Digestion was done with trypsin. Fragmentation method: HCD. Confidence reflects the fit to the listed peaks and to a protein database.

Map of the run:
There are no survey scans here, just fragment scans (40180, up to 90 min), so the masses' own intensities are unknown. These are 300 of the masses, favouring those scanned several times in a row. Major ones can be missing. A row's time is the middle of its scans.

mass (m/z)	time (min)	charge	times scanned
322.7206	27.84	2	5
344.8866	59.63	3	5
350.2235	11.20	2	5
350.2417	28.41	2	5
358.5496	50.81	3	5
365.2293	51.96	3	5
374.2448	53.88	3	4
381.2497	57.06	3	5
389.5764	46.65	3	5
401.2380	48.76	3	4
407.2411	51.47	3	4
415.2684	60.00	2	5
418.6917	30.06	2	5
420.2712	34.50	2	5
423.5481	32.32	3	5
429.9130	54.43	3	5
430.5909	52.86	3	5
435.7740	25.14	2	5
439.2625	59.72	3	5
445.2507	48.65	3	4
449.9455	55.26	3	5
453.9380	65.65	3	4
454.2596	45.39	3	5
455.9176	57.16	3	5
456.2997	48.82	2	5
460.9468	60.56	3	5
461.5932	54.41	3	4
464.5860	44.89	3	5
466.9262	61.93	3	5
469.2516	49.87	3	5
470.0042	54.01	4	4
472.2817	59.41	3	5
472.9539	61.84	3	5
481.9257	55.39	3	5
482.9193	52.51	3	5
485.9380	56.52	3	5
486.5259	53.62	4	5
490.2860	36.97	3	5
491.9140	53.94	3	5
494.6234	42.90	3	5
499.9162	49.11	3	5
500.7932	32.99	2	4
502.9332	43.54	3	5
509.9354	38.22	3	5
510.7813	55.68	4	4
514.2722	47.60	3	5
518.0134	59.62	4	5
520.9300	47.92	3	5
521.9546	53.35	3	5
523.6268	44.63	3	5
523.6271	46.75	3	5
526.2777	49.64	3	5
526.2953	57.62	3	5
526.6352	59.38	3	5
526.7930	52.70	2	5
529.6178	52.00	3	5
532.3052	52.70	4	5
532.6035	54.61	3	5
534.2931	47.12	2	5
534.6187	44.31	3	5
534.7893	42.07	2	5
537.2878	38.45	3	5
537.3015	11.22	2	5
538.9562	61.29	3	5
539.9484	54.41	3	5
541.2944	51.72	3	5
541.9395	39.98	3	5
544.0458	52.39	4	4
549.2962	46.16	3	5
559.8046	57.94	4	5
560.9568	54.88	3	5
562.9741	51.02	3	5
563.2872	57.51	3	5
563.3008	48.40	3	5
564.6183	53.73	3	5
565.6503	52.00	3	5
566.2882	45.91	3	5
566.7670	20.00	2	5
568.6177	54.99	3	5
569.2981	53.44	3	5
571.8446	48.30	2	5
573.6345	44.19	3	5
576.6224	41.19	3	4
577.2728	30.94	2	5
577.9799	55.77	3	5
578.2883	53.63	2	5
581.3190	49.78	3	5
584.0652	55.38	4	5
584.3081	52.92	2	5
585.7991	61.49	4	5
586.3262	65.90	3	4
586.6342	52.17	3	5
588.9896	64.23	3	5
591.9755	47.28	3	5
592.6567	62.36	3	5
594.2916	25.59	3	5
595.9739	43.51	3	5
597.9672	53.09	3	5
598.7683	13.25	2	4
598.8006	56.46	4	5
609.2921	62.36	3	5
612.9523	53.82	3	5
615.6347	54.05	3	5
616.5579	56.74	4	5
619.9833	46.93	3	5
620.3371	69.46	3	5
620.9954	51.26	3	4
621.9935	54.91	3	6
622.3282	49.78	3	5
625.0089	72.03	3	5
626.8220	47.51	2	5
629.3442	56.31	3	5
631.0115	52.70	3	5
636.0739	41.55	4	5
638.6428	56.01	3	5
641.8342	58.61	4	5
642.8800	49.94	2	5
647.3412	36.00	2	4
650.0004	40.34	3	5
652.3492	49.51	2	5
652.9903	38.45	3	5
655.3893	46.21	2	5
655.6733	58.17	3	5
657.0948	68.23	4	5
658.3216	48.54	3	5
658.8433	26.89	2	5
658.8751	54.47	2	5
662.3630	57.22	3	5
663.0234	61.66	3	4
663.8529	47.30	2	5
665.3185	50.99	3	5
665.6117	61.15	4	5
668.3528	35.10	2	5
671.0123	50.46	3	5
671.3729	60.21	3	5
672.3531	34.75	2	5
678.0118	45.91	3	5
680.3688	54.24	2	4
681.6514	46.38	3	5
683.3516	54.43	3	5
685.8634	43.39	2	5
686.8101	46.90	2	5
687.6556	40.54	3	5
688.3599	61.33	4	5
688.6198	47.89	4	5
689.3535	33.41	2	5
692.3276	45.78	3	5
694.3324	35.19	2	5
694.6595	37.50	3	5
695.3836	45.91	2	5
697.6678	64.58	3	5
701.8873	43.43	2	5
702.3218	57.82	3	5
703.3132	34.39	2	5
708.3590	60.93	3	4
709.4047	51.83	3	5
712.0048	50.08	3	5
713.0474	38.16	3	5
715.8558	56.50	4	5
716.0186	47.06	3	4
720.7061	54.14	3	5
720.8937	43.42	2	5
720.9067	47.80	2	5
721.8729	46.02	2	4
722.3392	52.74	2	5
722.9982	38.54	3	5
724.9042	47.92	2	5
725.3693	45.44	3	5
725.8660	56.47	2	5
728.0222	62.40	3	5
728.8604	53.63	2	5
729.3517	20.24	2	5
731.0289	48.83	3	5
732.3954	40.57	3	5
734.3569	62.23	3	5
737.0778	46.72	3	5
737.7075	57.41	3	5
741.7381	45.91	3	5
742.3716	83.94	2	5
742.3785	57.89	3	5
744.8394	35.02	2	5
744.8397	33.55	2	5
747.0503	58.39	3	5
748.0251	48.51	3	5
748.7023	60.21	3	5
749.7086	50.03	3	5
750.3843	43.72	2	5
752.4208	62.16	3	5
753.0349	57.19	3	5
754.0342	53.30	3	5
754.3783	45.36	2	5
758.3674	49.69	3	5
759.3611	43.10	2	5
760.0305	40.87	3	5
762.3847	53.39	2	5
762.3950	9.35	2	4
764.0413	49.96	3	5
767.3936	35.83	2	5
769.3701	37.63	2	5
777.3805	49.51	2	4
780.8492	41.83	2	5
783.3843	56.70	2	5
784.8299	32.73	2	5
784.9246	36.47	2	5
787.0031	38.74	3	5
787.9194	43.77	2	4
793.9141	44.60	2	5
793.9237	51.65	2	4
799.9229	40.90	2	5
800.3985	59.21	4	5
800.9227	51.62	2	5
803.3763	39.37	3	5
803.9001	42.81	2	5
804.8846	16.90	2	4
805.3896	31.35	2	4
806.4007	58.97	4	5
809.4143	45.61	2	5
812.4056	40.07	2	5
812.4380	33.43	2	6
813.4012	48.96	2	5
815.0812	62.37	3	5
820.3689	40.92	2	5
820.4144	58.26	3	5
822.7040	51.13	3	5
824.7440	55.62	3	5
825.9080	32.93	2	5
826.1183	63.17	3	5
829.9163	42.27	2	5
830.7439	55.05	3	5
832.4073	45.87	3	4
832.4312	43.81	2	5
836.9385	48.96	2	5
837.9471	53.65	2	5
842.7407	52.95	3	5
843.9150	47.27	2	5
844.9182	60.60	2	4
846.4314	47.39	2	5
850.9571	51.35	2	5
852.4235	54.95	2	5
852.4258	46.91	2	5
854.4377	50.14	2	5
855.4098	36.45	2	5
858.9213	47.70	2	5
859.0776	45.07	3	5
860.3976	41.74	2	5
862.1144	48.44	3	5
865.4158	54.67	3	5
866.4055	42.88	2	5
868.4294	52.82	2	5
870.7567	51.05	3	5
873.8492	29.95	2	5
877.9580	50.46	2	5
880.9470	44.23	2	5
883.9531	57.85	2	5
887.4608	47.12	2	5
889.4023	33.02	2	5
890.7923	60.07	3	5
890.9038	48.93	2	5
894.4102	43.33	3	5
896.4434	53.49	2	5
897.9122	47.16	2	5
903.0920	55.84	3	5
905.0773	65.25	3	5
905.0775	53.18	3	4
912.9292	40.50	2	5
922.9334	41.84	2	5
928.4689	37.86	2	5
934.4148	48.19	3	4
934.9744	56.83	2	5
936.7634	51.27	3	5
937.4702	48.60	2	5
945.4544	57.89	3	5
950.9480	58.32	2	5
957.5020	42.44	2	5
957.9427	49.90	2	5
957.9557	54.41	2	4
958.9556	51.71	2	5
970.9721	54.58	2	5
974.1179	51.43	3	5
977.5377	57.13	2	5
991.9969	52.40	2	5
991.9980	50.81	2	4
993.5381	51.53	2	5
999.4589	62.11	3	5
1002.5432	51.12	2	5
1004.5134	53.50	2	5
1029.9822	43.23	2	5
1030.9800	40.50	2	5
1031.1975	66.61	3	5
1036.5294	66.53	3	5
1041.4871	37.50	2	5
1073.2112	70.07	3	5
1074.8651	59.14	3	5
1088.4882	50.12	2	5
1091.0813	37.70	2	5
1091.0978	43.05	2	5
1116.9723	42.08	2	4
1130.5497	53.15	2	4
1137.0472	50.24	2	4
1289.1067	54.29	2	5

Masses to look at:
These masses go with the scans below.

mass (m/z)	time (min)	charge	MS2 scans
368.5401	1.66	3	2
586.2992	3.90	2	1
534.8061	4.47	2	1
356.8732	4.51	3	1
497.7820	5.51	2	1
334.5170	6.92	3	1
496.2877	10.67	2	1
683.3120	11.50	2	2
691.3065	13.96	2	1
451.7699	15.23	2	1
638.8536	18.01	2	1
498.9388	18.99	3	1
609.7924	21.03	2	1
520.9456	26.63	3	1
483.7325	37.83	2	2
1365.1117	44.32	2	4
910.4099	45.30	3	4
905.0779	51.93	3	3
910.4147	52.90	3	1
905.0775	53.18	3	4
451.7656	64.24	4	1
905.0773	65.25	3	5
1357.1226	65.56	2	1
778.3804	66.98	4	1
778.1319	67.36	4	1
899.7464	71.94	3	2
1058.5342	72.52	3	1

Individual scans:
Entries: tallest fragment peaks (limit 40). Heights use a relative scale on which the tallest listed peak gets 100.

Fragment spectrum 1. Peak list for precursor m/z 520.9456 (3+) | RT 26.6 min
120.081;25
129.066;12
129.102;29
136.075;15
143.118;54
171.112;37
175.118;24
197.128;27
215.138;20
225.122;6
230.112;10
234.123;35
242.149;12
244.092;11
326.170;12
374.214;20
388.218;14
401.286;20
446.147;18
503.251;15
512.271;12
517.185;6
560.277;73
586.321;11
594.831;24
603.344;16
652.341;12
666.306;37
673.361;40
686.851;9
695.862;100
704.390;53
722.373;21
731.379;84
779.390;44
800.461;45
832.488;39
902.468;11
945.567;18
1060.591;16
Ranked matches:
1. VASDQDLKTSDLLR | 0.99
Fragment matches:
m/z 175.12: y1
m/z 401.29: y3
m/z 603.34: y5
m/z 704.39: y6
m/z 832.49: y7
m/z 945.57: y8
m/z 1060.59: y9
m/z 594.83: y10^2+
m/z 652.34: y11^2+
m/z 695.86: y12^2+
m/z 731.38: y13^2+
m/z 171.11: b2
m/z 586.32: y5-NH3
m/z 686.85: y12-H2O^2+
m/z 722.37: y13-H2O^2+
m/z 143.12: a2
m/z 244.09: internal DQ
m/z 446.15: internal SDQD

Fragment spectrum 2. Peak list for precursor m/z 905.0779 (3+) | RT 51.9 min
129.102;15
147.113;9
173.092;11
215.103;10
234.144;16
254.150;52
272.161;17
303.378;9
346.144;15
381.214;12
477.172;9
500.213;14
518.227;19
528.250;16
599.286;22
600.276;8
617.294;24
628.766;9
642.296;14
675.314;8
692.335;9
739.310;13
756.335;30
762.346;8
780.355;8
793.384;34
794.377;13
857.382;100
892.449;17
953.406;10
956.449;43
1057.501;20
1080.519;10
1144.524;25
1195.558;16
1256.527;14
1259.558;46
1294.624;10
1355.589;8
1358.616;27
Ranked matches:
1. ATVMDVYNSM[Oxidation]AGVVDSTVTNNM[Oxidation]FSK | 0.99
Fragment matches:
m/z 147.11: y1
m/z 234.14: y2
m/z 381.21: y3
m/z 528.25: y4
m/z 642.30: y5
m/z 756.34: y6
m/z 857.38: y7
m/z 956.45: y8
m/z 1057.50: y9
m/z 1144.52: y10
m/z 1259.56: y11
m/z 1358.62: y12
m/z 793.38: y15^2+
m/z 173.09: b2
m/z 272.16: b3
m/z 518.23: b5
m/z 617.29: b6
m/z 780.36: b7
m/z 1256.53: b12
m/z 1355.59: b13
m/z 129.10: y1-H2O
m/z 692.34: y6-CH4SO
m/z 739.31: y6-NH3
m/z 892.45: y8-CH4SO
m/z 1195.56: y11-CH4SO
m/z 1294.62: y12-CH4SO
m/z 254.15: b3-H2O
m/z 500.21: b5-H2O
m/z 599.29: b6-H2O
m/z 762.35: b7-H2O
m/z 215.10: internal DV
m/z 346.14: internal VMD
m/z 477.17: internal TNNM[Oxidation]

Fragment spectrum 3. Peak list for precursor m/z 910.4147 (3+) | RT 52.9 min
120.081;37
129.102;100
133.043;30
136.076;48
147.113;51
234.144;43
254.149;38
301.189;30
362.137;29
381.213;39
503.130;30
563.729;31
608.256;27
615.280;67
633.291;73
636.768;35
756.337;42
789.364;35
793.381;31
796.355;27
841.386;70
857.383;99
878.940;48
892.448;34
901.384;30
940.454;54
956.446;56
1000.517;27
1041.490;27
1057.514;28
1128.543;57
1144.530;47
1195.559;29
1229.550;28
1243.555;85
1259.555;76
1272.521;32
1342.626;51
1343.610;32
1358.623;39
Ranked matches:
1. ATVM[Dioxidation]DVYNSMAGVVDSTVTNNM[Oxidation]FSK | 0.40
2. ATVMDVYNSM[Dioxidation]AGVVDSTVTNNM[Oxidation]FSK | 0.40
3. other | 0.20
Localization is not certain.
Fragment matches (first sequence):
m/z 147.11: y1
m/z 234.14: y2
m/z 381.21: y3
m/z 756.34: y6
m/z 857.38: y7
m/z 956.45: y8
m/z 1144.53: y10
m/z 1259.56: y11
m/z 1358.62: y12
m/z 793.38: y15^2+
m/z 1272.52: b12
m/z 129.10: y1-H2O
m/z 892.45: y8-CH4SO
m/z 1195.56: y11-CH4SO
m/z 254.15: b3-H2O
m/z 120.08: imm(F)
m/z 136.08: imm(Y)

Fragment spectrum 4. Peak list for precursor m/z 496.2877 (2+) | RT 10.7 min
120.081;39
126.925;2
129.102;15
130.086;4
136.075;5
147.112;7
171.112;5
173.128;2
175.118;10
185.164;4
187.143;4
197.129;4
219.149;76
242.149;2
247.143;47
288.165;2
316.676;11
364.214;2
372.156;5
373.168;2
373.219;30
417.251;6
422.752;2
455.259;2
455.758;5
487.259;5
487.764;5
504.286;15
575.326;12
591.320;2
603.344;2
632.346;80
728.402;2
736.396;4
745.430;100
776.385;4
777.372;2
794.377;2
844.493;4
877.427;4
Ranked matches:
1. FVIGASGGKR | 0.99
Fragment matches:
m/z 175.12: y1
m/z 504.29: y5
m/z 288.17: y6^2+
m/z 316.68: y7^2+
m/z 745.43: y8
m/z 373.22: y8^2+
m/z 844.49: y9
m/z 422.75: y9^2+
m/z 247.14: b2
m/z 417.25: b4
m/z 632.35: b7
m/z 487.26: y5-NH3
m/z 728.40: y8-NH3
m/z 364.21: y8-H2O^2+
m/z 219.15: a2
m/z 171.11: internal IG
m/z 242.15: internal IGA
m/z 120.08: imm(F)

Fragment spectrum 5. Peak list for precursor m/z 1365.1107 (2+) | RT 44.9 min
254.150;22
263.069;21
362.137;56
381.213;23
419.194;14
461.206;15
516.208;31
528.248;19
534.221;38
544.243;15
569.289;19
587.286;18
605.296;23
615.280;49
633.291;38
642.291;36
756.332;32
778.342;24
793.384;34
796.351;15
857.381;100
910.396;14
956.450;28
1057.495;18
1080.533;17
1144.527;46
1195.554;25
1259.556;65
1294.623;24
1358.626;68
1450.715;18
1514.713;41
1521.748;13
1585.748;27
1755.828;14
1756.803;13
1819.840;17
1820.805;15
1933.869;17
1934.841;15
Ranked matches:
1. ATVM[Dioxidation]DVYNSMAGVVDSTVTNNM[Oxidation]FSK | 0.50
2. ATVMDVYNSM[Dioxidation]AGVVDSTVTNNM[Oxidation]FSK | 0.40
3. other | 0.10
Localization is not certain.
Fragment matches (first sequence):
m/z 381.21: y3
m/z 528.25: y4
m/z 642.29: y5
m/z 756.33: y6
m/z 857.38: y7
m/z 956.45: y8
m/z 1057.50: y9
m/z 1144.53: y10
m/z 1259.56: y11
m/z 1358.63: y12
m/z 1514.71: y14
m/z 1585.75: y15
m/z 793.38: y15^2+
m/z 1080.53: y10-CH4SO
m/z 1195.55: y11-CH4SO
m/z 1294.62: y12-CH4SO
m/z 1450.72: y14-CH4SO
m/z 1521.75: y15-CH4SO
m/z 254.15: b3-H2O

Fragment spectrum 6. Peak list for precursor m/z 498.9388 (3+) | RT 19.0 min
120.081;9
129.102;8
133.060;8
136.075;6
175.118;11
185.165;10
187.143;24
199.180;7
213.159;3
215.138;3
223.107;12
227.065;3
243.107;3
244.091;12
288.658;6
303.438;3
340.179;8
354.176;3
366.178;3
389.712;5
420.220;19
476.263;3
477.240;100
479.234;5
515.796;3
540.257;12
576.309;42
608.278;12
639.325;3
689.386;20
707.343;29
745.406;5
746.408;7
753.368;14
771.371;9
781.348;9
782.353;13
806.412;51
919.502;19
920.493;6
Ranked matches:
1. NQVHEVVLVGGSTR | 0.99
Fragment matches:
m/z 175.12: y1
m/z 420.22: y4
m/z 477.24: y5
m/z 576.31: y6
m/z 288.66: y6^2+
m/z 689.39: y7
m/z 243.11: b2
m/z 479.23: b4
m/z 608.28: b5
m/z 707.34: b6
m/z 354.18: b6^2+
m/z 806.41: b7
m/z 919.50: b8
m/z 185.17: internal VL-CO
m/z 213.16: internal VL
m/z 366.18: internal VHE

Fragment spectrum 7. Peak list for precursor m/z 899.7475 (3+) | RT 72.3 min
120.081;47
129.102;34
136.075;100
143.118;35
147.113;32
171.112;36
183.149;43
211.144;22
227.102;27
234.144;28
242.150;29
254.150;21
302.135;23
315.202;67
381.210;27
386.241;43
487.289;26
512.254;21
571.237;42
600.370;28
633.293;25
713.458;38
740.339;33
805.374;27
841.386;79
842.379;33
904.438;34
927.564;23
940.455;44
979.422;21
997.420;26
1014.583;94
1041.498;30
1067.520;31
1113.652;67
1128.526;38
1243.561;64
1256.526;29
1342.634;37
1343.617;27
Compared with scan 2, this peptide measures about 15.99 Da lighter. Recurring here: scan 2's b12, y1, y2 and y3. Moved by the same mass: that scan's y4 to 512.25, y6 to 740.34, y7 to 841.39, y8 to 940.46, y9 to 1041.50.
Ranked matches:
1. ATVM[Oxidation]DVYNSMAGVVDSTVTNNMFSK | 0.99
Fragment matches:
m/z 147.11: y1
m/z 234.14: y2
m/z 381.21: y3
m/z 512.25: y4
m/z 740.34: y6
m/z 841.39: y7
m/z 940.46: y8
m/z 1041.50: y9
m/z 1128.53: y10
m/z 1243.56: y11
m/z 1342.63: y12
m/z 633.29: b6
m/z 997.42: b9
m/z 1256.53: b12
m/z 129.10: y1-H2O
m/z 842.38: y16-NH3^2+
m/z 254.15: b3-H2O
m/z 979.42: b9-H2O
m/z 302.14: internal VDS
m/z 120.08: imm(F)
m/z 136.08: imm(Y)

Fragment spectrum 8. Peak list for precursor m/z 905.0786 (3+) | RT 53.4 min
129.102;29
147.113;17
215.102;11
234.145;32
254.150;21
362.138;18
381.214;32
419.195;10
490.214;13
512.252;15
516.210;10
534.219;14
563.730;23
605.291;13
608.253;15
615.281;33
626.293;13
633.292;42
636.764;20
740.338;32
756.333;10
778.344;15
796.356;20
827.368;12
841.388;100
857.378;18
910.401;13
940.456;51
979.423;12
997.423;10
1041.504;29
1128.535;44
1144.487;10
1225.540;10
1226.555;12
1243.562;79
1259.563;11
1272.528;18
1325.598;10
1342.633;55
Same precursor as scan 2. A modification may sit on another residue here, which would move the fragments between the two sites. Shared peaks include scan 2's y1, y2 and y3.
Ranked matches:
1. ATVM[Oxidation]DVYNSM[Oxidation]AGVVDSTVTNNMFSK | 0.99
Fragment matches:
m/z 147.11: y1
m/z 234.15: y2
m/z 381.21: y3
m/z 512.25: y4
m/z 626.29: y5
m/z 740.34: y6
m/z 841.39: y7
m/z 940.46: y8
m/z 1041.50: y9
m/z 1128.54: y10
m/z 1243.56: y11
m/z 1342.63: y12
m/z 419.20: b4
m/z 534.22: b5
m/z 633.29: b6
m/z 796.36: b7
m/z 910.40: b8
m/z 997.42: b9
m/z 1272.53: b12
m/z 129.10: y1-H2O
m/z 1225.54: y11-H2O
m/z 1325.60: y12-NH3
m/z 254.15: b3-H2O
m/z 516.21: b5-H2O
m/z 615.28: b6-H2O
m/z 778.34: b7-H2O
m/z 979.42: b9-H2O
m/z 215.10: internal DV
m/z 362.14: internal VM[Oxidation]D

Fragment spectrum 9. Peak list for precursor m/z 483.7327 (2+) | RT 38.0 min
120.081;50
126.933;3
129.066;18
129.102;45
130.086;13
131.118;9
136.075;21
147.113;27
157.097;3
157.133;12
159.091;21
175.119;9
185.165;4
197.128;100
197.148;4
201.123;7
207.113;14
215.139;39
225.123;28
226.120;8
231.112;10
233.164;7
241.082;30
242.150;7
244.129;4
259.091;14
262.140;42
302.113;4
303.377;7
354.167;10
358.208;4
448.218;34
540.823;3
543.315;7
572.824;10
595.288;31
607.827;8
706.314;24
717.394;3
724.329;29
Ranked matches:
1. EIEFWDK | 0.95
Fragment matches:
m/z 147.11: y1
m/z 262.14: y2
m/z 448.22: y3
m/z 595.29: y4
m/z 724.33: y5
m/z 129.10: y1-H2O
m/z 130.09: y1-NH3
m/z 244.13: y2-H2O
m/z 706.31: y5-H2O
m/z 225.12: b2-H2O
m/z 354.17: b3-H2O
m/z 215.14: a2
m/z 302.11: internal WD
m/z 120.08: imm(F)
m/z 159.09: imm(W)

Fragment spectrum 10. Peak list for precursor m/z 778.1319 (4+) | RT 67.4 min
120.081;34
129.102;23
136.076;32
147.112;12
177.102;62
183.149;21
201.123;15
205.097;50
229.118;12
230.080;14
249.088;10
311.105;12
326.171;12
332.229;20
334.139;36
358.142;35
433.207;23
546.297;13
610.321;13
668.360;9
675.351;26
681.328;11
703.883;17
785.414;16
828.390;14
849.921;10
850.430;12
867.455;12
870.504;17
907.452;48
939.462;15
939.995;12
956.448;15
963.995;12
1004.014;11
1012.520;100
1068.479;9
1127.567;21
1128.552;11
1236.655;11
Ranked matches:
1. GFEVLYM[Oxidation]TEPIDEYAVQQLKEYDGKK | 0.99
Fragment matches:
m/z 147.11: y1
m/z 332.23: y3
m/z 610.32: y5
m/z 867.46: y7
m/z 1236.66: y10
m/z 668.36: y11^2+
m/z 703.88: y12^2+
m/z 785.41: y13^2+
m/z 907.45: y15^2+
m/z 964.00: y16^2+
m/z 1012.52: y17^2+
m/z 675.35: y17^3+
m/z 1127.57: y19^2+
m/z 205.10: b2
m/z 334.14: b3
m/z 433.21: b4
m/z 546.30: b5
m/z 129.10: y1-H2O
m/z 850.43: y7-NH3
m/z 1004.01: y17-NH3^2+
m/z 1068.48: b9-H2O
m/z 177.10: a2
m/z 201.12: internal EV-CO
m/z 229.12: internal EV
m/z 249.09: internal M[Oxidation]T
m/z 311.11: internal YM[Oxidation]
m/z 326.17: internal PID
m/z 120.08: imm(F)
m/z 136.08: imm(Y)

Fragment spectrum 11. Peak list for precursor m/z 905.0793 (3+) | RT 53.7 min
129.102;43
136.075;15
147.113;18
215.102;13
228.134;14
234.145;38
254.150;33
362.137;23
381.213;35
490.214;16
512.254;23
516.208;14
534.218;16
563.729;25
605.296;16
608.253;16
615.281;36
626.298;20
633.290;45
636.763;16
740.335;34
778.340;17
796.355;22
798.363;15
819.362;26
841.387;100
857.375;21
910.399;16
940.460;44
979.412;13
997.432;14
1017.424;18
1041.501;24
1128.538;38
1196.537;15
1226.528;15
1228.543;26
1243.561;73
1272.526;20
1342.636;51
The same precursor as scan 8 and at about the same time. Shared peaks include that scan's y5, y6, y7, y8, y9, y10, y11 and y12.
Ranked matches:
1. ATVM[Oxidation]DVYNSM[Oxidation]AGVVDSTVTNNMFSK | 0.99
Fragment matches:
m/z 147.11: y1
m/z 234.15: y2
m/z 381.21: y3
m/z 512.25: y4
m/z 626.30: y5
m/z 740.34: y6
m/z 841.39: y7
m/z 940.46: y8
m/z 1041.50: y9
m/z 1128.54: y10
m/z 1243.56: y11
m/z 1342.64: y12
m/z 534.22: b5
m/z 633.29: b6
m/z 796.36: b7
m/z 910.40: b8
m/z 997.43: b9
m/z 1272.53: b12
m/z 129.10: y1-H2O
m/z 1226.53: y11-NH3
m/z 254.15: b3-H2O
m/z 516.21: b5-H2O
m/z 615.28: b6-H2O
m/z 778.34: b7-H2O
m/z 979.41: b9-H2O
m/z 605.30: a6
m/z 215.10: internal DV
m/z 228.13: internal AGV
m/z 362.14: internal VM[Oxidation]D
m/z 136.08: imm(Y)

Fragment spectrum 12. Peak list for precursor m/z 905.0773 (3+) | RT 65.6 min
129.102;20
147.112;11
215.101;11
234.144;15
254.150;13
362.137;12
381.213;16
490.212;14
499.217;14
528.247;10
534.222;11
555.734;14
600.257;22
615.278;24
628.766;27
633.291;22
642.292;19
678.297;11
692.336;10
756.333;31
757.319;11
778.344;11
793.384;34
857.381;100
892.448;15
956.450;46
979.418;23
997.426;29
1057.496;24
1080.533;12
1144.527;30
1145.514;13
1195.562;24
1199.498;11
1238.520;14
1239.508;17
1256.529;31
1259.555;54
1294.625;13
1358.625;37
The same precursor as scan 2, but 14 min later. A modification may sit on another residue here, which would move the fragments between the two sites. Recurring here: scan 2's y6, y7, y8, y9, y10, y11, y12 and y15^2+.
Ranked matches:
1. ATVM[Oxidation]DVYNSMAGVVDSTVTNNM[Oxidation]FSK | 0.99
Fragment matches:
m/z 147.11: y1
m/z 234.14: y2
m/z 381.21: y3
m/z 528.25: y4
m/z 642.29: y5
m/z 756.33: y6
m/z 857.38: y7
m/z 956.45: y8
m/z 1057.50: y9
m/z 1144.53: y10
m/z 1259.56: y11
m/z 1358.63: y12
m/z 793.38: y15^2+
m/z 534.22: b5
m/z 633.29: b6
m/z 997.43: b9
m/z 1199.50: b11
m/z 1256.53: b12
m/z 129.10: y1-H2O
m/z 692.34: y6-CH4SO
m/z 892.45: y8-CH4SO
m/z 1080.53: y10-CH4SO
m/z 1195.56: y11-CH4SO
m/z 1294.63: y12-CH4SO
m/z 254.15: b3-H2O
m/z 615.28: b6-H2O
m/z 778.34: b7-H2O
m/z 979.42: b9-H2O
m/z 1238.52: b12-H2O
m/z 1239.51: b12-NH3
m/z 215.10: internal DV
m/z 362.14: internal VM[Oxidation]D

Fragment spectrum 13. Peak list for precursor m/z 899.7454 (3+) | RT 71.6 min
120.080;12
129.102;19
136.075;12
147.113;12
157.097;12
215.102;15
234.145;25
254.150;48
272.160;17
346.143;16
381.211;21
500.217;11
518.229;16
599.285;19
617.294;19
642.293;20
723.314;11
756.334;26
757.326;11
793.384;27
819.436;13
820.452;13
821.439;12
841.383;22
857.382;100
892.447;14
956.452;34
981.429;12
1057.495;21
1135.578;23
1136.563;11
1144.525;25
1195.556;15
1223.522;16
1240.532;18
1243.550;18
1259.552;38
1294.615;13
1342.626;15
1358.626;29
The same precursor as scan 7. A modification may sit on another residue here, which would move the fragments between the two sites. Recurring here: that scan's y1, y2 and y3.
Ranked matches:
1. ATVMDVYNSMAGVVDSTVTNNM[Oxidation]FSK | 0.99
Fragment matches:
m/z 147.11: y1
m/z 234.15: y2
m/z 381.21: y3
m/z 642.29: y5
m/z 756.33: y6
m/z 857.38: y7
m/z 956.45: y8
m/z 1057.50: y9
m/z 1144.53: y10
m/z 1259.55: y11
m/z 1358.63: y12
m/z 793.38: y15^2+
m/z 272.16: b3
m/z 518.23: b5
m/z 617.29: b6
m/z 981.43: b9
m/z 1240.53: b12
m/z 129.10: y1-H2O
m/z 892.45: y8-CH4SO
m/z 1195.56: y11-CH4SO
m/z 254.15: b3-H2O
m/z 500.22: b5-H2O
m/z 599.29: b6-H2O
m/z 157.10: internal GV
m/z 215.10: internal DV
m/z 346.14: internal VMD
m/z 120.08: imm(F)
m/z 136.08: imm(Y)

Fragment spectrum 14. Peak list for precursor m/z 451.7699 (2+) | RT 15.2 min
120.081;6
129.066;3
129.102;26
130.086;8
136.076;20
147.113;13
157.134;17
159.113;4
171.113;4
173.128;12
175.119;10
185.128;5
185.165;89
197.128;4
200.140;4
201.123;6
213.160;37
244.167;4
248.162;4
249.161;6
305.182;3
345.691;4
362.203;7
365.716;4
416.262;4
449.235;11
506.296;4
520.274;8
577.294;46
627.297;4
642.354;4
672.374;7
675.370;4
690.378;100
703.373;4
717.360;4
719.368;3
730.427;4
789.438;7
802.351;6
Ranked matches:
1. LVLGASGGTK | 0.75
2. LVIGASGGTK | 0.25
The sequence fits with Ile and with Leu.
Fragment matches (first sequence):
m/z 147.11: y1
m/z 248.16: y2
m/z 305.18: y3
m/z 362.20: y4
m/z 449.24: y5
m/z 520.27: y6
m/z 577.29: y7
m/z 690.38: y8
m/z 345.69: y8^2+
m/z 213.16: b2
m/z 129.10: y1-H2O
m/z 130.09: y1-NH3
m/z 672.37: y8-H2O
m/z 185.17: a2
m/z 129.07: internal GA
m/z 171.11: internal LG

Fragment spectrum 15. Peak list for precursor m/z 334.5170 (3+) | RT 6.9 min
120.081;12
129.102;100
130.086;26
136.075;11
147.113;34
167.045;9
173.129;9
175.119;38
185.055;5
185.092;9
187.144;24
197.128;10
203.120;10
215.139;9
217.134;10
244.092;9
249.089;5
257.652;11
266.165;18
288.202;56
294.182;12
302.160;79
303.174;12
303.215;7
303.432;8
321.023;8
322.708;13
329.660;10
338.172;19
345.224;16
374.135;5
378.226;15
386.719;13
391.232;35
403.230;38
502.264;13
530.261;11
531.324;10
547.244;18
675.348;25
Ranked matches:
1. NDQIKDLR | 0.90
Fragment matches:
m/z 175.12: y1
m/z 288.20: y2
m/z 403.23: y3
m/z 531.32: y4
m/z 266.17: y4^2+
m/z 322.71: y5^2+
m/z 257.65: y4-NH3^2+
m/z 378.23: y6-NH3^2+

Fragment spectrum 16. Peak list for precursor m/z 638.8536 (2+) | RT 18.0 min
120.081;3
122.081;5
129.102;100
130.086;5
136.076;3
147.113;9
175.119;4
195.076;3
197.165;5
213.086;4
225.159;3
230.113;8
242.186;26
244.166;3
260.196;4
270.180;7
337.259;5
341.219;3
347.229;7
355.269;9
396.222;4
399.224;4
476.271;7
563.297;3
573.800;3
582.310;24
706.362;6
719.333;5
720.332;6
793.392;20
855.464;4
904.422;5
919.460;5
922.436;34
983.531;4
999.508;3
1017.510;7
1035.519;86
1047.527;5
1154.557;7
Ranked matches:
1. LKLESTEESLK | 0.99
Fragment matches:
m/z 147.11: y1
m/z 260.20: y2
m/z 347.23: y3
m/z 476.27: y4
m/z 706.36: y6
m/z 793.39: y7
m/z 922.44: y8
m/z 1035.52: y9
m/z 582.31: y10^2+
m/z 242.19: b2
m/z 355.27: b3
m/z 1017.51: b9
m/z 129.10: y1-H2O
m/z 130.09: y1-NH3
m/z 904.42: y8-H2O
m/z 573.80: y10-NH3^2+
m/z 225.16: b2-NH3
m/z 337.26: b3-H2O

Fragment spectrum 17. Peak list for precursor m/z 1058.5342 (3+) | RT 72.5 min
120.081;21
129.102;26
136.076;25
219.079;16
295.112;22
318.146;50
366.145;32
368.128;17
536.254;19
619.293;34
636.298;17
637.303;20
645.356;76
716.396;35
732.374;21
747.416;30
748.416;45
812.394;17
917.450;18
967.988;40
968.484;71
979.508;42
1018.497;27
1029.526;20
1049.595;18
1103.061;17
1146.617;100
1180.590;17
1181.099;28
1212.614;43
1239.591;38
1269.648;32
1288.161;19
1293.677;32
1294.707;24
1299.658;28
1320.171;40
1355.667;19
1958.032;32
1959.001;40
Ranked matches:
1. VAM[Oxidation]FATIGYM[Oxidation]VPEYFKFPGYLAPSSNLK | 0.90
Fragment matches:
m/z 645.36: y6
m/z 716.40: y7
m/z 1146.62: y11
m/z 1293.68: y12
m/z 979.51: y17^2+
m/z 1212.61: y21^2+
m/z 318.15: b3
m/z 536.25: b5
m/z 637.30: b6
m/z 129.10: y1-H2O
m/z 619.29: b6-H2O
m/z 732.37: b7-H2O
m/z 219.08: internal AM[Oxidation]
m/z 295.11: internal M[Oxidation]F
m/z 366.15: internal AM[Oxidation]F
m/z 368.13: internal GYM[Oxidation]
m/z 812.39: internal PEYFKF
m/z 120.08: imm(F)
m/z 136.08: imm(Y)

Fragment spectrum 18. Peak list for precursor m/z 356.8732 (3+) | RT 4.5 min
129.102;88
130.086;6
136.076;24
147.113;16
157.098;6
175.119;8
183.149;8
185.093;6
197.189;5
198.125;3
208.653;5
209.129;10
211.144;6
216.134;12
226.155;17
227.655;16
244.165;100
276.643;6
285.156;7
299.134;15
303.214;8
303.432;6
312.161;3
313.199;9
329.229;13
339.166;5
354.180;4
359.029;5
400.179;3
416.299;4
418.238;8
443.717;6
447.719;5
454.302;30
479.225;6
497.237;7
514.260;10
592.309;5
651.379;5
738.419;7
Ranked matches:
1. SKPSNTPLPK | 0.99
Fragment matches:
m/z 147.11: y1
m/z 244.17: y2
m/z 454.30: y4
m/z 227.66: y4^2+
m/z 216.13: b2
m/z 157.10: b3^2+
m/z 514.26: b5
m/z 129.10: y1-H2O
m/z 130.09: y1-NH3
m/z 226.16: y2-H2O
m/z 651.38: y6-H2O
m/z 738.42: y7-H2O
m/z 418.24: y8-H2O^2+
m/z 198.13: b2-H2O
m/z 497.24: b5-NH3
m/z 183.15: internal PL-CO
m/z 185.09: internal PS
m/z 211.14: internal PL
m/z 299.13: internal PSN
m/z 400.18: internal PSNT

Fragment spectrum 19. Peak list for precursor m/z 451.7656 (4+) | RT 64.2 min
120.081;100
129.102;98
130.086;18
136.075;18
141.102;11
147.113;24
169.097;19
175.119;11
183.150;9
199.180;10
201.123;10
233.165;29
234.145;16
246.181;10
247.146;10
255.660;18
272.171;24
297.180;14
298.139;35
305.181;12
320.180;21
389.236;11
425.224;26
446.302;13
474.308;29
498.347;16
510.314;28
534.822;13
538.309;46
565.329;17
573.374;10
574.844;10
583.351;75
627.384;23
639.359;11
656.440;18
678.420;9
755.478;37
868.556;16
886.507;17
Ranked matches:
1. GRPNLTPAEIKELIPR | 0.99
Fragment matches:
m/z 175.12: y1
m/z 272.17: y2
m/z 498.35: y4
m/z 627.38: y5
m/z 755.48: y6
m/z 868.56: y7
m/z 534.82: y9^2+
m/z 583.35: y10^2+
m/z 389.24: y10^3+
m/z 425.22: b4
m/z 538.31: b5
m/z 639.36: b6
m/z 320.18: b6^2+
m/z 574.84: y10-NH3^2+
m/z 510.31: a5
m/z 298.14: internal PAE

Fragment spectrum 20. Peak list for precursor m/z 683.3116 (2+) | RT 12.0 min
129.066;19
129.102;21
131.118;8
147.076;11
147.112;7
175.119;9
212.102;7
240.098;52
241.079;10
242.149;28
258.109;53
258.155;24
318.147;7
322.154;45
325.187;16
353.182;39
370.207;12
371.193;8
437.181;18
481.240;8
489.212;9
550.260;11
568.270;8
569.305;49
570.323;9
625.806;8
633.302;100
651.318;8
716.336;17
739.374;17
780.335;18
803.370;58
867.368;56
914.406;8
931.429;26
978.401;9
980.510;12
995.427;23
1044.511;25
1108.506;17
Ranked matches:
1. EQLQSM[Oxidation]PVDM[Oxidation]R | 0.99
Fragment matches:
m/z 175.12: y1
m/z 322.15: y2
m/z 437.18: y3
m/z 633.30: y5
m/z 780.34: y6
m/z 867.37: y7
m/z 995.43: y8
m/z 1108.51: y9
m/z 258.11: b2
m/z 371.19: b3
m/z 258.16: y2-CH4SO
m/z 569.31: y5-CH4SO
m/z 716.34: y6-CH4SO
m/z 803.37: y7-CH4SO
m/z 931.43: y8-CH4SO
m/z 978.40: y8-NH3
m/z 489.21: y8-H2O^2+
m/z 1044.51: y9-CH4SO
m/z 240.10: b2-H2O
m/z 241.08: b2-NH3
m/z 353.18: b3-H2O
m/z 481.24: b4-H2O
m/z 568.27: b5-H2O
m/z 242.15: internal QL
m/z 370.21: internal QLQ

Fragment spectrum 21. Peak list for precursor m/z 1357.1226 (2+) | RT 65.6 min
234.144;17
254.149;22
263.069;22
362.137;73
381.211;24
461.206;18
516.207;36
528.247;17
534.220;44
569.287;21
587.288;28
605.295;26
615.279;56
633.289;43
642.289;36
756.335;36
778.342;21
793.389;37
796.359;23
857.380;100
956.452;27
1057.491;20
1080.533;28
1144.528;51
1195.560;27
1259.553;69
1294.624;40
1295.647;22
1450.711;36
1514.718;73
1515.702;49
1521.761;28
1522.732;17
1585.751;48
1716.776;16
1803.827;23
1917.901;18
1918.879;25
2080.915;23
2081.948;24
The same neutral mass as scan 11, at another charge, but 12 min later. A modification may sit on another residue here, which would move the fragments between the two sites. The peaks in common include that scan's b5, b6, b7, y2 and y3.
Ranked matches:
1. ATVM[Oxidation]DVYNSMAGVVDSTVTNNM[Oxidation]FSK | 0.90
Fragment matches:
m/z 234.14: y2
m/z 381.21: y3
m/z 528.25: y4
m/z 642.29: y5
m/z 756.34: y6
m/z 857.38: y7
m/z 956.45: y8
m/z 1057.49: y9
m/z 1144.53: y10
m/z 1259.55: y11
m/z 1514.72: y14
m/z 1585.75: y15
m/z 793.39: y15^2+
m/z 1716.78: y16
m/z 1803.83: y17
m/z 1917.90: y18
m/z 2080.92: y19
m/z 534.22: b5
m/z 633.29: b6
m/z 796.36: b7
m/z 1080.53: y10-CH4SO
m/z 1195.56: y11-CH4SO
m/z 1294.62: y12-CH4SO
m/z 1450.71: y14-CH4SO
m/z 254.15: b3-H2O
m/z 516.21: b5-H2O
m/z 615.28: b6-H2O
m/z 778.34: b7-H2O
m/z 605.30: a6
m/z 263.07: internal M[Oxidation]D
m/z 362.14: internal VM[Oxidation]D
m/z 461.21: internal VM[Oxidation]DV

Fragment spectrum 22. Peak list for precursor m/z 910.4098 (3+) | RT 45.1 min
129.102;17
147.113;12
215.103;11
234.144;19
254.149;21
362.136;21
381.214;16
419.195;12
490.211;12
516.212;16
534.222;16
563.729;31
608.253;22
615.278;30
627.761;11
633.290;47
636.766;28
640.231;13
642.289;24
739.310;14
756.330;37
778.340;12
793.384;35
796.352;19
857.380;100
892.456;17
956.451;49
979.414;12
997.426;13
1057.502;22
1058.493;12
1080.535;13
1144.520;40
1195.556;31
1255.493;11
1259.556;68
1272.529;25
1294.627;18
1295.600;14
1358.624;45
Ranked matches:
1. ATVM[Dioxidation]DVYNSMAGVVDSTVTNNM[Oxidation]FSK | 0.50
2. ATVMDVYNSM[Dioxidation]AGVVDSTVTNNM[Oxidation]FSK | 0.35
3. other | 0.15
Localization is not certain.
Fragment matches (first sequence):
m/z 147.11: y1
m/z 234.14: y2
m/z 381.21: y3
m/z 642.29: y5
m/z 756.33: y6
m/z 857.38: y7
m/z 956.45: y8
m/z 1057.50: y9
m/z 1144.52: y10
m/z 1259.56: y11
m/z 1358.62: y12
m/z 793.38: y15^2+
m/z 1272.53: b12
m/z 129.10: y1-H2O
m/z 739.31: y6-NH3
m/z 892.46: y8-CH4SO
m/z 1080.54: y10-CH4SO
m/z 1195.56: y11-CH4SO
m/z 1294.63: y12-CH4SO
m/z 254.15: b3-H2O
m/z 1255.49: b12-NH3
m/z 215.10: internal DV

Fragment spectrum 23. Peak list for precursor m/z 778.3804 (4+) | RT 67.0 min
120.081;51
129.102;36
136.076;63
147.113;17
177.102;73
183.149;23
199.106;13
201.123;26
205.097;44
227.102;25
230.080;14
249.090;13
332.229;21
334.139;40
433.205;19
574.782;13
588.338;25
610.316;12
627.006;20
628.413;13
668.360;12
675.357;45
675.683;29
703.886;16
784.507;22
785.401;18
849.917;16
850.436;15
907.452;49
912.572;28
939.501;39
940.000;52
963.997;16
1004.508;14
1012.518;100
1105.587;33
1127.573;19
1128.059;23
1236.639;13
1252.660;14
Ranked matches:
1. GFEVLYM[Oxidation]TEPIDEYAVQQLKEYDGKK via the M+1 peak | 0.99
Fragment matches:
m/z 147.11: y1
m/z 332.23: y3
m/z 610.32: y5
m/z 1236.64: y10
m/z 668.36: y11^2+
m/z 703.89: y12^2+
m/z 907.45: y15^2+
m/z 964.00: y16^2+
m/z 1012.52: y17^2+
m/z 675.36: y17^3+
m/z 1127.57: y19^2+
m/z 205.10: b2
m/z 334.14: b3
m/z 433.21: b4
m/z 129.10: y1-H2O
m/z 850.44: y7-NH3
m/z 177.10: a2
m/z 199.11: internal EP-CO
m/z 227.10: internal EP
m/z 249.09: internal M[Oxidation]T
m/z 120.08: imm(F)
m/z 136.08: imm(Y)

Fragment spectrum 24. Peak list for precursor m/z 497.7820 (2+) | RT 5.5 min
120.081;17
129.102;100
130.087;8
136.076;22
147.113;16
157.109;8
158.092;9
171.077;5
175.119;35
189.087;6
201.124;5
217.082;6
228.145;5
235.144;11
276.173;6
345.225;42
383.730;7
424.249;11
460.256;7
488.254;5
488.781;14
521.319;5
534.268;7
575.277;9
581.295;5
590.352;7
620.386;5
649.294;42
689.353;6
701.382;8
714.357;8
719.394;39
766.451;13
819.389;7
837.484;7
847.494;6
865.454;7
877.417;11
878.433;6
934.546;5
Ranked matches:
1. FKETQTLK | 0.99
Fragment matches:
m/z 147.11: y1
m/z 590.35: y5
m/z 719.39: y6
m/z 847.49: y7
m/z 424.25: y7^2+
m/z 276.17: b2
m/z 129.10: y1-H2O
m/z 130.09: y1-NH3
m/z 701.38: y6-H2O
m/z 488.25: b4-H2O
m/z 488.78: p-H2O^2+
m/z 120.08: imm(F)

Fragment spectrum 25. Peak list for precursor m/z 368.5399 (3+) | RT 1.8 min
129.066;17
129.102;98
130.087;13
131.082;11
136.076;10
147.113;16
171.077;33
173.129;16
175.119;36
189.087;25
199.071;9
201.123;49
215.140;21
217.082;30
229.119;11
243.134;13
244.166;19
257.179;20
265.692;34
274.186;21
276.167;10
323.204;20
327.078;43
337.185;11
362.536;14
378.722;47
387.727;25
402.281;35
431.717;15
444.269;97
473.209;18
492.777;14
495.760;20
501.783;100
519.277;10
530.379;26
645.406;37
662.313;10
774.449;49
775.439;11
Ranked matches:
1. TDIEDKKVR | 0.99
Fragment matches:
m/z 175.12: y1
m/z 274.19: y2
m/z 402.28: y3
m/z 530.38: y4
m/z 265.69: y4^2+
m/z 645.41: y5
m/z 323.20: y5^2+
m/z 774.45: y6
m/z 387.73: y6^2+
m/z 444.27: y7^2+
m/z 501.78: y8^2+
m/z 217.08: b2
m/z 257.18: y4-NH3^2+
m/z 378.72: y6-H2O^2+
m/z 492.78: y8-H2O^2+
m/z 199.07: b2-H2O
m/z 189.09: a2
m/z 362.54: p-H2O^3+
m/z 201.12: internal DI-CO
m/z 215.14: internal IE-CO
m/z 229.12: internal DI
m/z 243.13: internal IE

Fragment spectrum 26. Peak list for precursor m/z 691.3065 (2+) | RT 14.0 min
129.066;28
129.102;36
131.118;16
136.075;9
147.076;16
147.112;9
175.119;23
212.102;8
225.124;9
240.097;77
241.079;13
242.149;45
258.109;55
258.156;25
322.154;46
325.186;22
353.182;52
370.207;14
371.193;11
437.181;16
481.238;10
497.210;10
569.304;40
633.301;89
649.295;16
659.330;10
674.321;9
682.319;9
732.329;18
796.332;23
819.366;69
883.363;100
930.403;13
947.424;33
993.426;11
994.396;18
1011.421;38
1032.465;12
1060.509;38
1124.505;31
Against scan 20, this peptide measures about 15.99 Da heavier. The peaks in common include scan 20's b2, b3, y1, y2, y3 and y5. Shifted by that mass: scan 20's y6 to 796.33, y7 to 883.36, y8 to 1011.42, y9 to 1124.51.
Ranked matches:
1. EQLQSM[Dioxidation]PVDM[Oxidation]R | 0.90
Fragment matches:
m/z 175.12: y1
m/z 322.15: y2
m/z 437.18: y3
m/z 633.30: y5
m/z 796.33: y6
m/z 883.36: y7
m/z 1011.42: y8
m/z 1124.51: y9
m/z 258.11: b2
m/z 371.19: b3
m/z 258.16: y2-CH4SO
m/z 569.30: y5-CH4SO
m/z 732.33: y6-CH4SO
m/z 819.37: y7-CH4SO
m/z 947.42: y8-CH4SO
m/z 994.40: y8-NH3
m/z 497.21: y8-H2O^2+
m/z 1060.51: y9-CH4SO
m/z 240.10: b2-H2O
m/z 241.08: b2-NH3
m/z 353.18: b3-H2O
m/z 481.24: b4-H2O
m/z 242.15: internal QL
m/z 370.21: internal QLQ

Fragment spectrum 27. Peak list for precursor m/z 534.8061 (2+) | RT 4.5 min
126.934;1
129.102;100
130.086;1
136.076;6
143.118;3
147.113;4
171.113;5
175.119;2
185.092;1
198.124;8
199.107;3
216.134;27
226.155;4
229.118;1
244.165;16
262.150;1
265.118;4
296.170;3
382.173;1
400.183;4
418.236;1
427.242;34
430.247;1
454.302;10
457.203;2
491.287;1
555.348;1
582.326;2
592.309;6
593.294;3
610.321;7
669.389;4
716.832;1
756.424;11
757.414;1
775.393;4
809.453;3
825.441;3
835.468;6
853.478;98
Same neutral mass as scan 18, in a different charge state and at about the same time. Recurring here: that scan's b2, y1, y2 and y4.
Ranked matches:
1. SKPSNTPLPK | 0.99
Fragment matches:
m/z 147.11: y1
m/z 244.17: y2
m/z 454.30: y4
m/z 555.35: y5
m/z 669.39: y6
m/z 756.42: y7
m/z 853.48: y8
m/z 427.24: y8^2+
m/z 491.29: y9^2+
m/z 216.13: b2
m/z 825.44: b8
m/z 129.10: y1-H2O
m/z 130.09: y1-NH3
m/z 226.16: y2-H2O
m/z 835.47: y8-H2O
m/z 418.24: y8-H2O^2+
m/z 198.12: b2-H2O
m/z 199.11: b2-NH3
m/z 185.09: internal PS
m/z 400.18: internal PSNT
m/z 610.32: internal PSNTPL

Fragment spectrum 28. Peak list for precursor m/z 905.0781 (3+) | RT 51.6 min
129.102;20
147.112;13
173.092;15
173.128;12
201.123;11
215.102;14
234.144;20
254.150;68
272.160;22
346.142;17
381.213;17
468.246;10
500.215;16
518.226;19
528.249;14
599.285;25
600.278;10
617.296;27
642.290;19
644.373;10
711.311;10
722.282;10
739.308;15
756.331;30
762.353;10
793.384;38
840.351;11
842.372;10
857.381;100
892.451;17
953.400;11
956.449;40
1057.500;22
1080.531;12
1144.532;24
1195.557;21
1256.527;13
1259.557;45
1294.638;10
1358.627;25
Same precursor as scan 2 and at about the same time. Shared peaks include that scan's y6, y7, y8, y9, y10, y11, y12 and y15^2+.
Ranked matches:
1. ATVMDVYNSM[Oxidation]AGVVDSTVTNNM[Oxidation]FSK | 0.99
Fragment matches:
m/z 147.11: y1
m/z 234.14: y2
m/z 381.21: y3
m/z 528.25: y4
m/z 642.29: y5
m/z 756.33: y6
m/z 857.38: y7
m/z 956.45: y8
m/z 1057.50: y9
m/z 1144.53: y10
m/z 1259.56: y11
m/z 1358.63: y12
m/z 793.38: y15^2+
m/z 173.09: b2
m/z 272.16: b3
m/z 518.23: b5
m/z 617.30: b6
m/z 1256.53: b12
m/z 129.10: y1-H2O
m/z 739.31: y6-NH3
m/z 840.35: y7-NH3
m/z 892.45: y8-CH4SO
m/z 1080.53: y10-CH4SO
m/z 1195.56: y11-CH4SO
m/z 254.15: b3-H2O
m/z 500.22: b5-H2O
m/z 599.29: b6-H2O
m/z 762.35: b7-H2O
m/z 173.13: internal TV-CO
m/z 201.12: internal TV
m/z 215.10: internal DV
m/z 346.14: internal VMD

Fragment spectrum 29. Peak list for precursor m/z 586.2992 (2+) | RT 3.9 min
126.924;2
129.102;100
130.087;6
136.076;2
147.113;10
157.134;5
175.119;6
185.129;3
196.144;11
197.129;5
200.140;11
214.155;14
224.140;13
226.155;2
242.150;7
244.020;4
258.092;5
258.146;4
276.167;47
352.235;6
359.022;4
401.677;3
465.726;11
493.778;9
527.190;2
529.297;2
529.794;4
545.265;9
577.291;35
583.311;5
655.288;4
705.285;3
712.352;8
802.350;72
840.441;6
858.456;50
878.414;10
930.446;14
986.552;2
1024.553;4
Ranked matches:
1. QIKPC[Carbamidomethyl]PGDTR | 0.99
Fragment matches:
m/z 175.12: y1
m/z 276.17: y2
m/z 545.27: y5
m/z 802.35: y7
m/z 401.68: y7^2+
m/z 930.45: y8
m/z 465.73: y8^2+
m/z 242.15: b2
m/z 224.14: b2-H2O
m/z 352.24: b3-H2O
m/z 878.41: b8-H2O
m/z 214.16: a2
m/z 577.29: p-H2O^2+
m/z 226.16: internal KP
m/z 258.09: internal PC[Carbamidomethyl]
m/z 527.19: internal PC[Carbamidomethyl]PGD

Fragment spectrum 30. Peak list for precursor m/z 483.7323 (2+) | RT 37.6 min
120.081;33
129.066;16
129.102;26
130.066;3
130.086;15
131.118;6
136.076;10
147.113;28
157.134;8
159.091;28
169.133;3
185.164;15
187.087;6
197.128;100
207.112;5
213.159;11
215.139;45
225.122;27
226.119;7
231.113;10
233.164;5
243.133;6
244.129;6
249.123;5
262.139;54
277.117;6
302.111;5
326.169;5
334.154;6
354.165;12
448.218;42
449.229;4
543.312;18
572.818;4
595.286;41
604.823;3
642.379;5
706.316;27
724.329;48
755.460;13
Same precursor as scan 9 and at about the same time. Recurring here: that scan's y1, y2, y3, y4 and y5.
Ranked matches:
1. EIEFWDK | 0.95
Fragment matches:
m/z 147.11: y1
m/z 262.14: y2
m/z 448.22: y3
m/z 595.29: y4
m/z 724.33: y5
m/z 243.13: b2
m/z 129.10: y1-H2O
m/z 130.09: y1-NH3
m/z 244.13: y2-H2O
m/z 706.32: y5-H2O
m/z 225.12: b2-H2O
m/z 354.17: b3-H2O
m/z 215.14: a2
m/z 249.12: internal EF-CO
m/z 277.12: internal EF
m/z 302.11: internal WD
m/z 334.15: internal FW
m/z 120.08: imm(F)
m/z 159.09: imm(W)

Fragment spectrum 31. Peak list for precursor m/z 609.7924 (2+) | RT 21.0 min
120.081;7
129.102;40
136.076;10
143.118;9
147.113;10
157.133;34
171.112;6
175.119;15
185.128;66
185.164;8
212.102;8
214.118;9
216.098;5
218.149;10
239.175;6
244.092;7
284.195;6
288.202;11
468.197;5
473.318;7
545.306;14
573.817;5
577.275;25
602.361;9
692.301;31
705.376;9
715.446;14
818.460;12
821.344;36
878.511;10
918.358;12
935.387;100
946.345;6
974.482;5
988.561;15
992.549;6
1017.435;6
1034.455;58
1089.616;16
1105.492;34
Ranked matches:
1. IAVNEDC[Carbamidomethyl]ELR | 0.99
Fragment matches:
m/z 175.12: y1
m/z 288.20: y2
m/z 577.28: y4
m/z 692.30: y5
m/z 821.34: y6
m/z 935.39: y7
m/z 468.20: y7^2+
m/z 1034.46: y8
m/z 1105.49: y9
m/z 185.13: b2
m/z 284.20: b3
m/z 918.36: y7-NH3
m/z 1017.44: y8-NH3
m/z 157.13: a2
m/z 143.12: internal AV-CO
m/z 171.11: internal AV
m/z 214.12: internal VN
m/z 216.10: internal NE-CO
m/z 244.09: internal NE

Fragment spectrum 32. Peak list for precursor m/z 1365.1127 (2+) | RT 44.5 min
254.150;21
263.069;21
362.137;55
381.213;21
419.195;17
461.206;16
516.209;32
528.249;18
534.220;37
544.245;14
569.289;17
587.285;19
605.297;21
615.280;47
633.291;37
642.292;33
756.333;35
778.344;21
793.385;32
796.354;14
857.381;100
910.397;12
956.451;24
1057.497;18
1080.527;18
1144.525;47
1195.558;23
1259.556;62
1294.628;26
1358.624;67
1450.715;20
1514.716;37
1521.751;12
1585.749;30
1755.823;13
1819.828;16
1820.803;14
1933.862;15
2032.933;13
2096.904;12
Ranked matches:
1. ATVM[Dioxidation]DVYNSMAGVVDSTVTNNM[Oxidation]FSK | 0.50
2. ATVMDVYNSM[Dioxidation]AGVVDSTVTNNM[Oxidation]FSK | 0.35
3. other | 0.15
Localization is not certain.
Fragment matches (first sequence):
m/z 381.21: y3
m/z 528.25: y4
m/z 642.29: y5
m/z 756.33: y6
m/z 857.38: y7
m/z 956.45: y8
m/z 1057.50: y9
m/z 1144.53: y10
m/z 1259.56: y11
m/z 1358.62: y12
m/z 1514.72: y14
m/z 1585.75: y15
m/z 793.39: y15^2+
m/z 1080.53: y10-CH4SO
m/z 1195.56: y11-CH4SO
m/z 1294.63: y12-CH4SO
m/z 1450.72: y14-CH4SO
m/z 1521.75: y15-CH4SO
m/z 254.15: b3-H2O

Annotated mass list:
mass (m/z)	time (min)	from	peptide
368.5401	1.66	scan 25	TDIEDKKVR
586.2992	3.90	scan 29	QIKPC[Carbamidomethyl]PGDTR
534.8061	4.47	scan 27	SKPSNTPLPK
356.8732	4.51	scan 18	SKPSNTPLPK
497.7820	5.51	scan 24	FKETQTLK
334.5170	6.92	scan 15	NDQIKDLR
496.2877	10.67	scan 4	FVIGASGGKR
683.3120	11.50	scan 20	EQLQSM[Oxidation]PVDM[Oxidation]R
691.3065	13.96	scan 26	EQLQSM[Dioxidation]PVDM[Oxidation]R
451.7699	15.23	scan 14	LVLGASGGTK (I or L uncertain)
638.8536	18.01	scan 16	LKLESTEESLK
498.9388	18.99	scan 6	NQVHEVVLVGGSTR
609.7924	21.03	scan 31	IAVNEDC[Carbamidomethyl]ELR
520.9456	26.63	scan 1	VASDQDLKTSDLLR
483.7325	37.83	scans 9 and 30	EIEFWDK
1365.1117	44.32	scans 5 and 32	ATVM[Dioxidation]DVYNSMAGVVDSTVTNNM[Oxidation]FSK (site uncertain)
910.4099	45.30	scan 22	ATVM[Dioxidation]DVYNSMAGVVDSTVTNNM[Oxidation]FSK (site uncertain)
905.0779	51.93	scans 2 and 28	ATVMDVYNSM[Oxidation]AGVVDSTVTNNM[Oxidation]FSK
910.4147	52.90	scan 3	ATVM[Dioxidation]DVYNSMAGVVDSTVTNNM[Oxidation]FSK (only a guess)
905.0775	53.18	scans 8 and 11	ATVM[Oxidation]DVYNSM[Oxidation]AGVVDSTVTNNMFSK
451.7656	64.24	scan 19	GRPNLTPAEIKELIPR
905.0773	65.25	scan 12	ATVM[Oxidation]DVYNSMAGVVDSTVTNNM[Oxidation]FSK
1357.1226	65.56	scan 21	ATVM[Oxidation]DVYNSMAGVVDSTVTNNM[Oxidation]FSK
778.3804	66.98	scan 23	GFEVLYM[Oxidation]TEPIDEYAVQQLKEYDGKK via the M+1 peak
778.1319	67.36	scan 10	GFEVLYM[Oxidation]TEPIDEYAVQQLKEYDGKK
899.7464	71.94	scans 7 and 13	ATVMDVYNSMAGVVDSTVTNNM[Oxidation]FSK
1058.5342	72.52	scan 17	VAM[Oxidation]FATIGYM[Oxidation]VPEYFKFPGYLAPSSNLK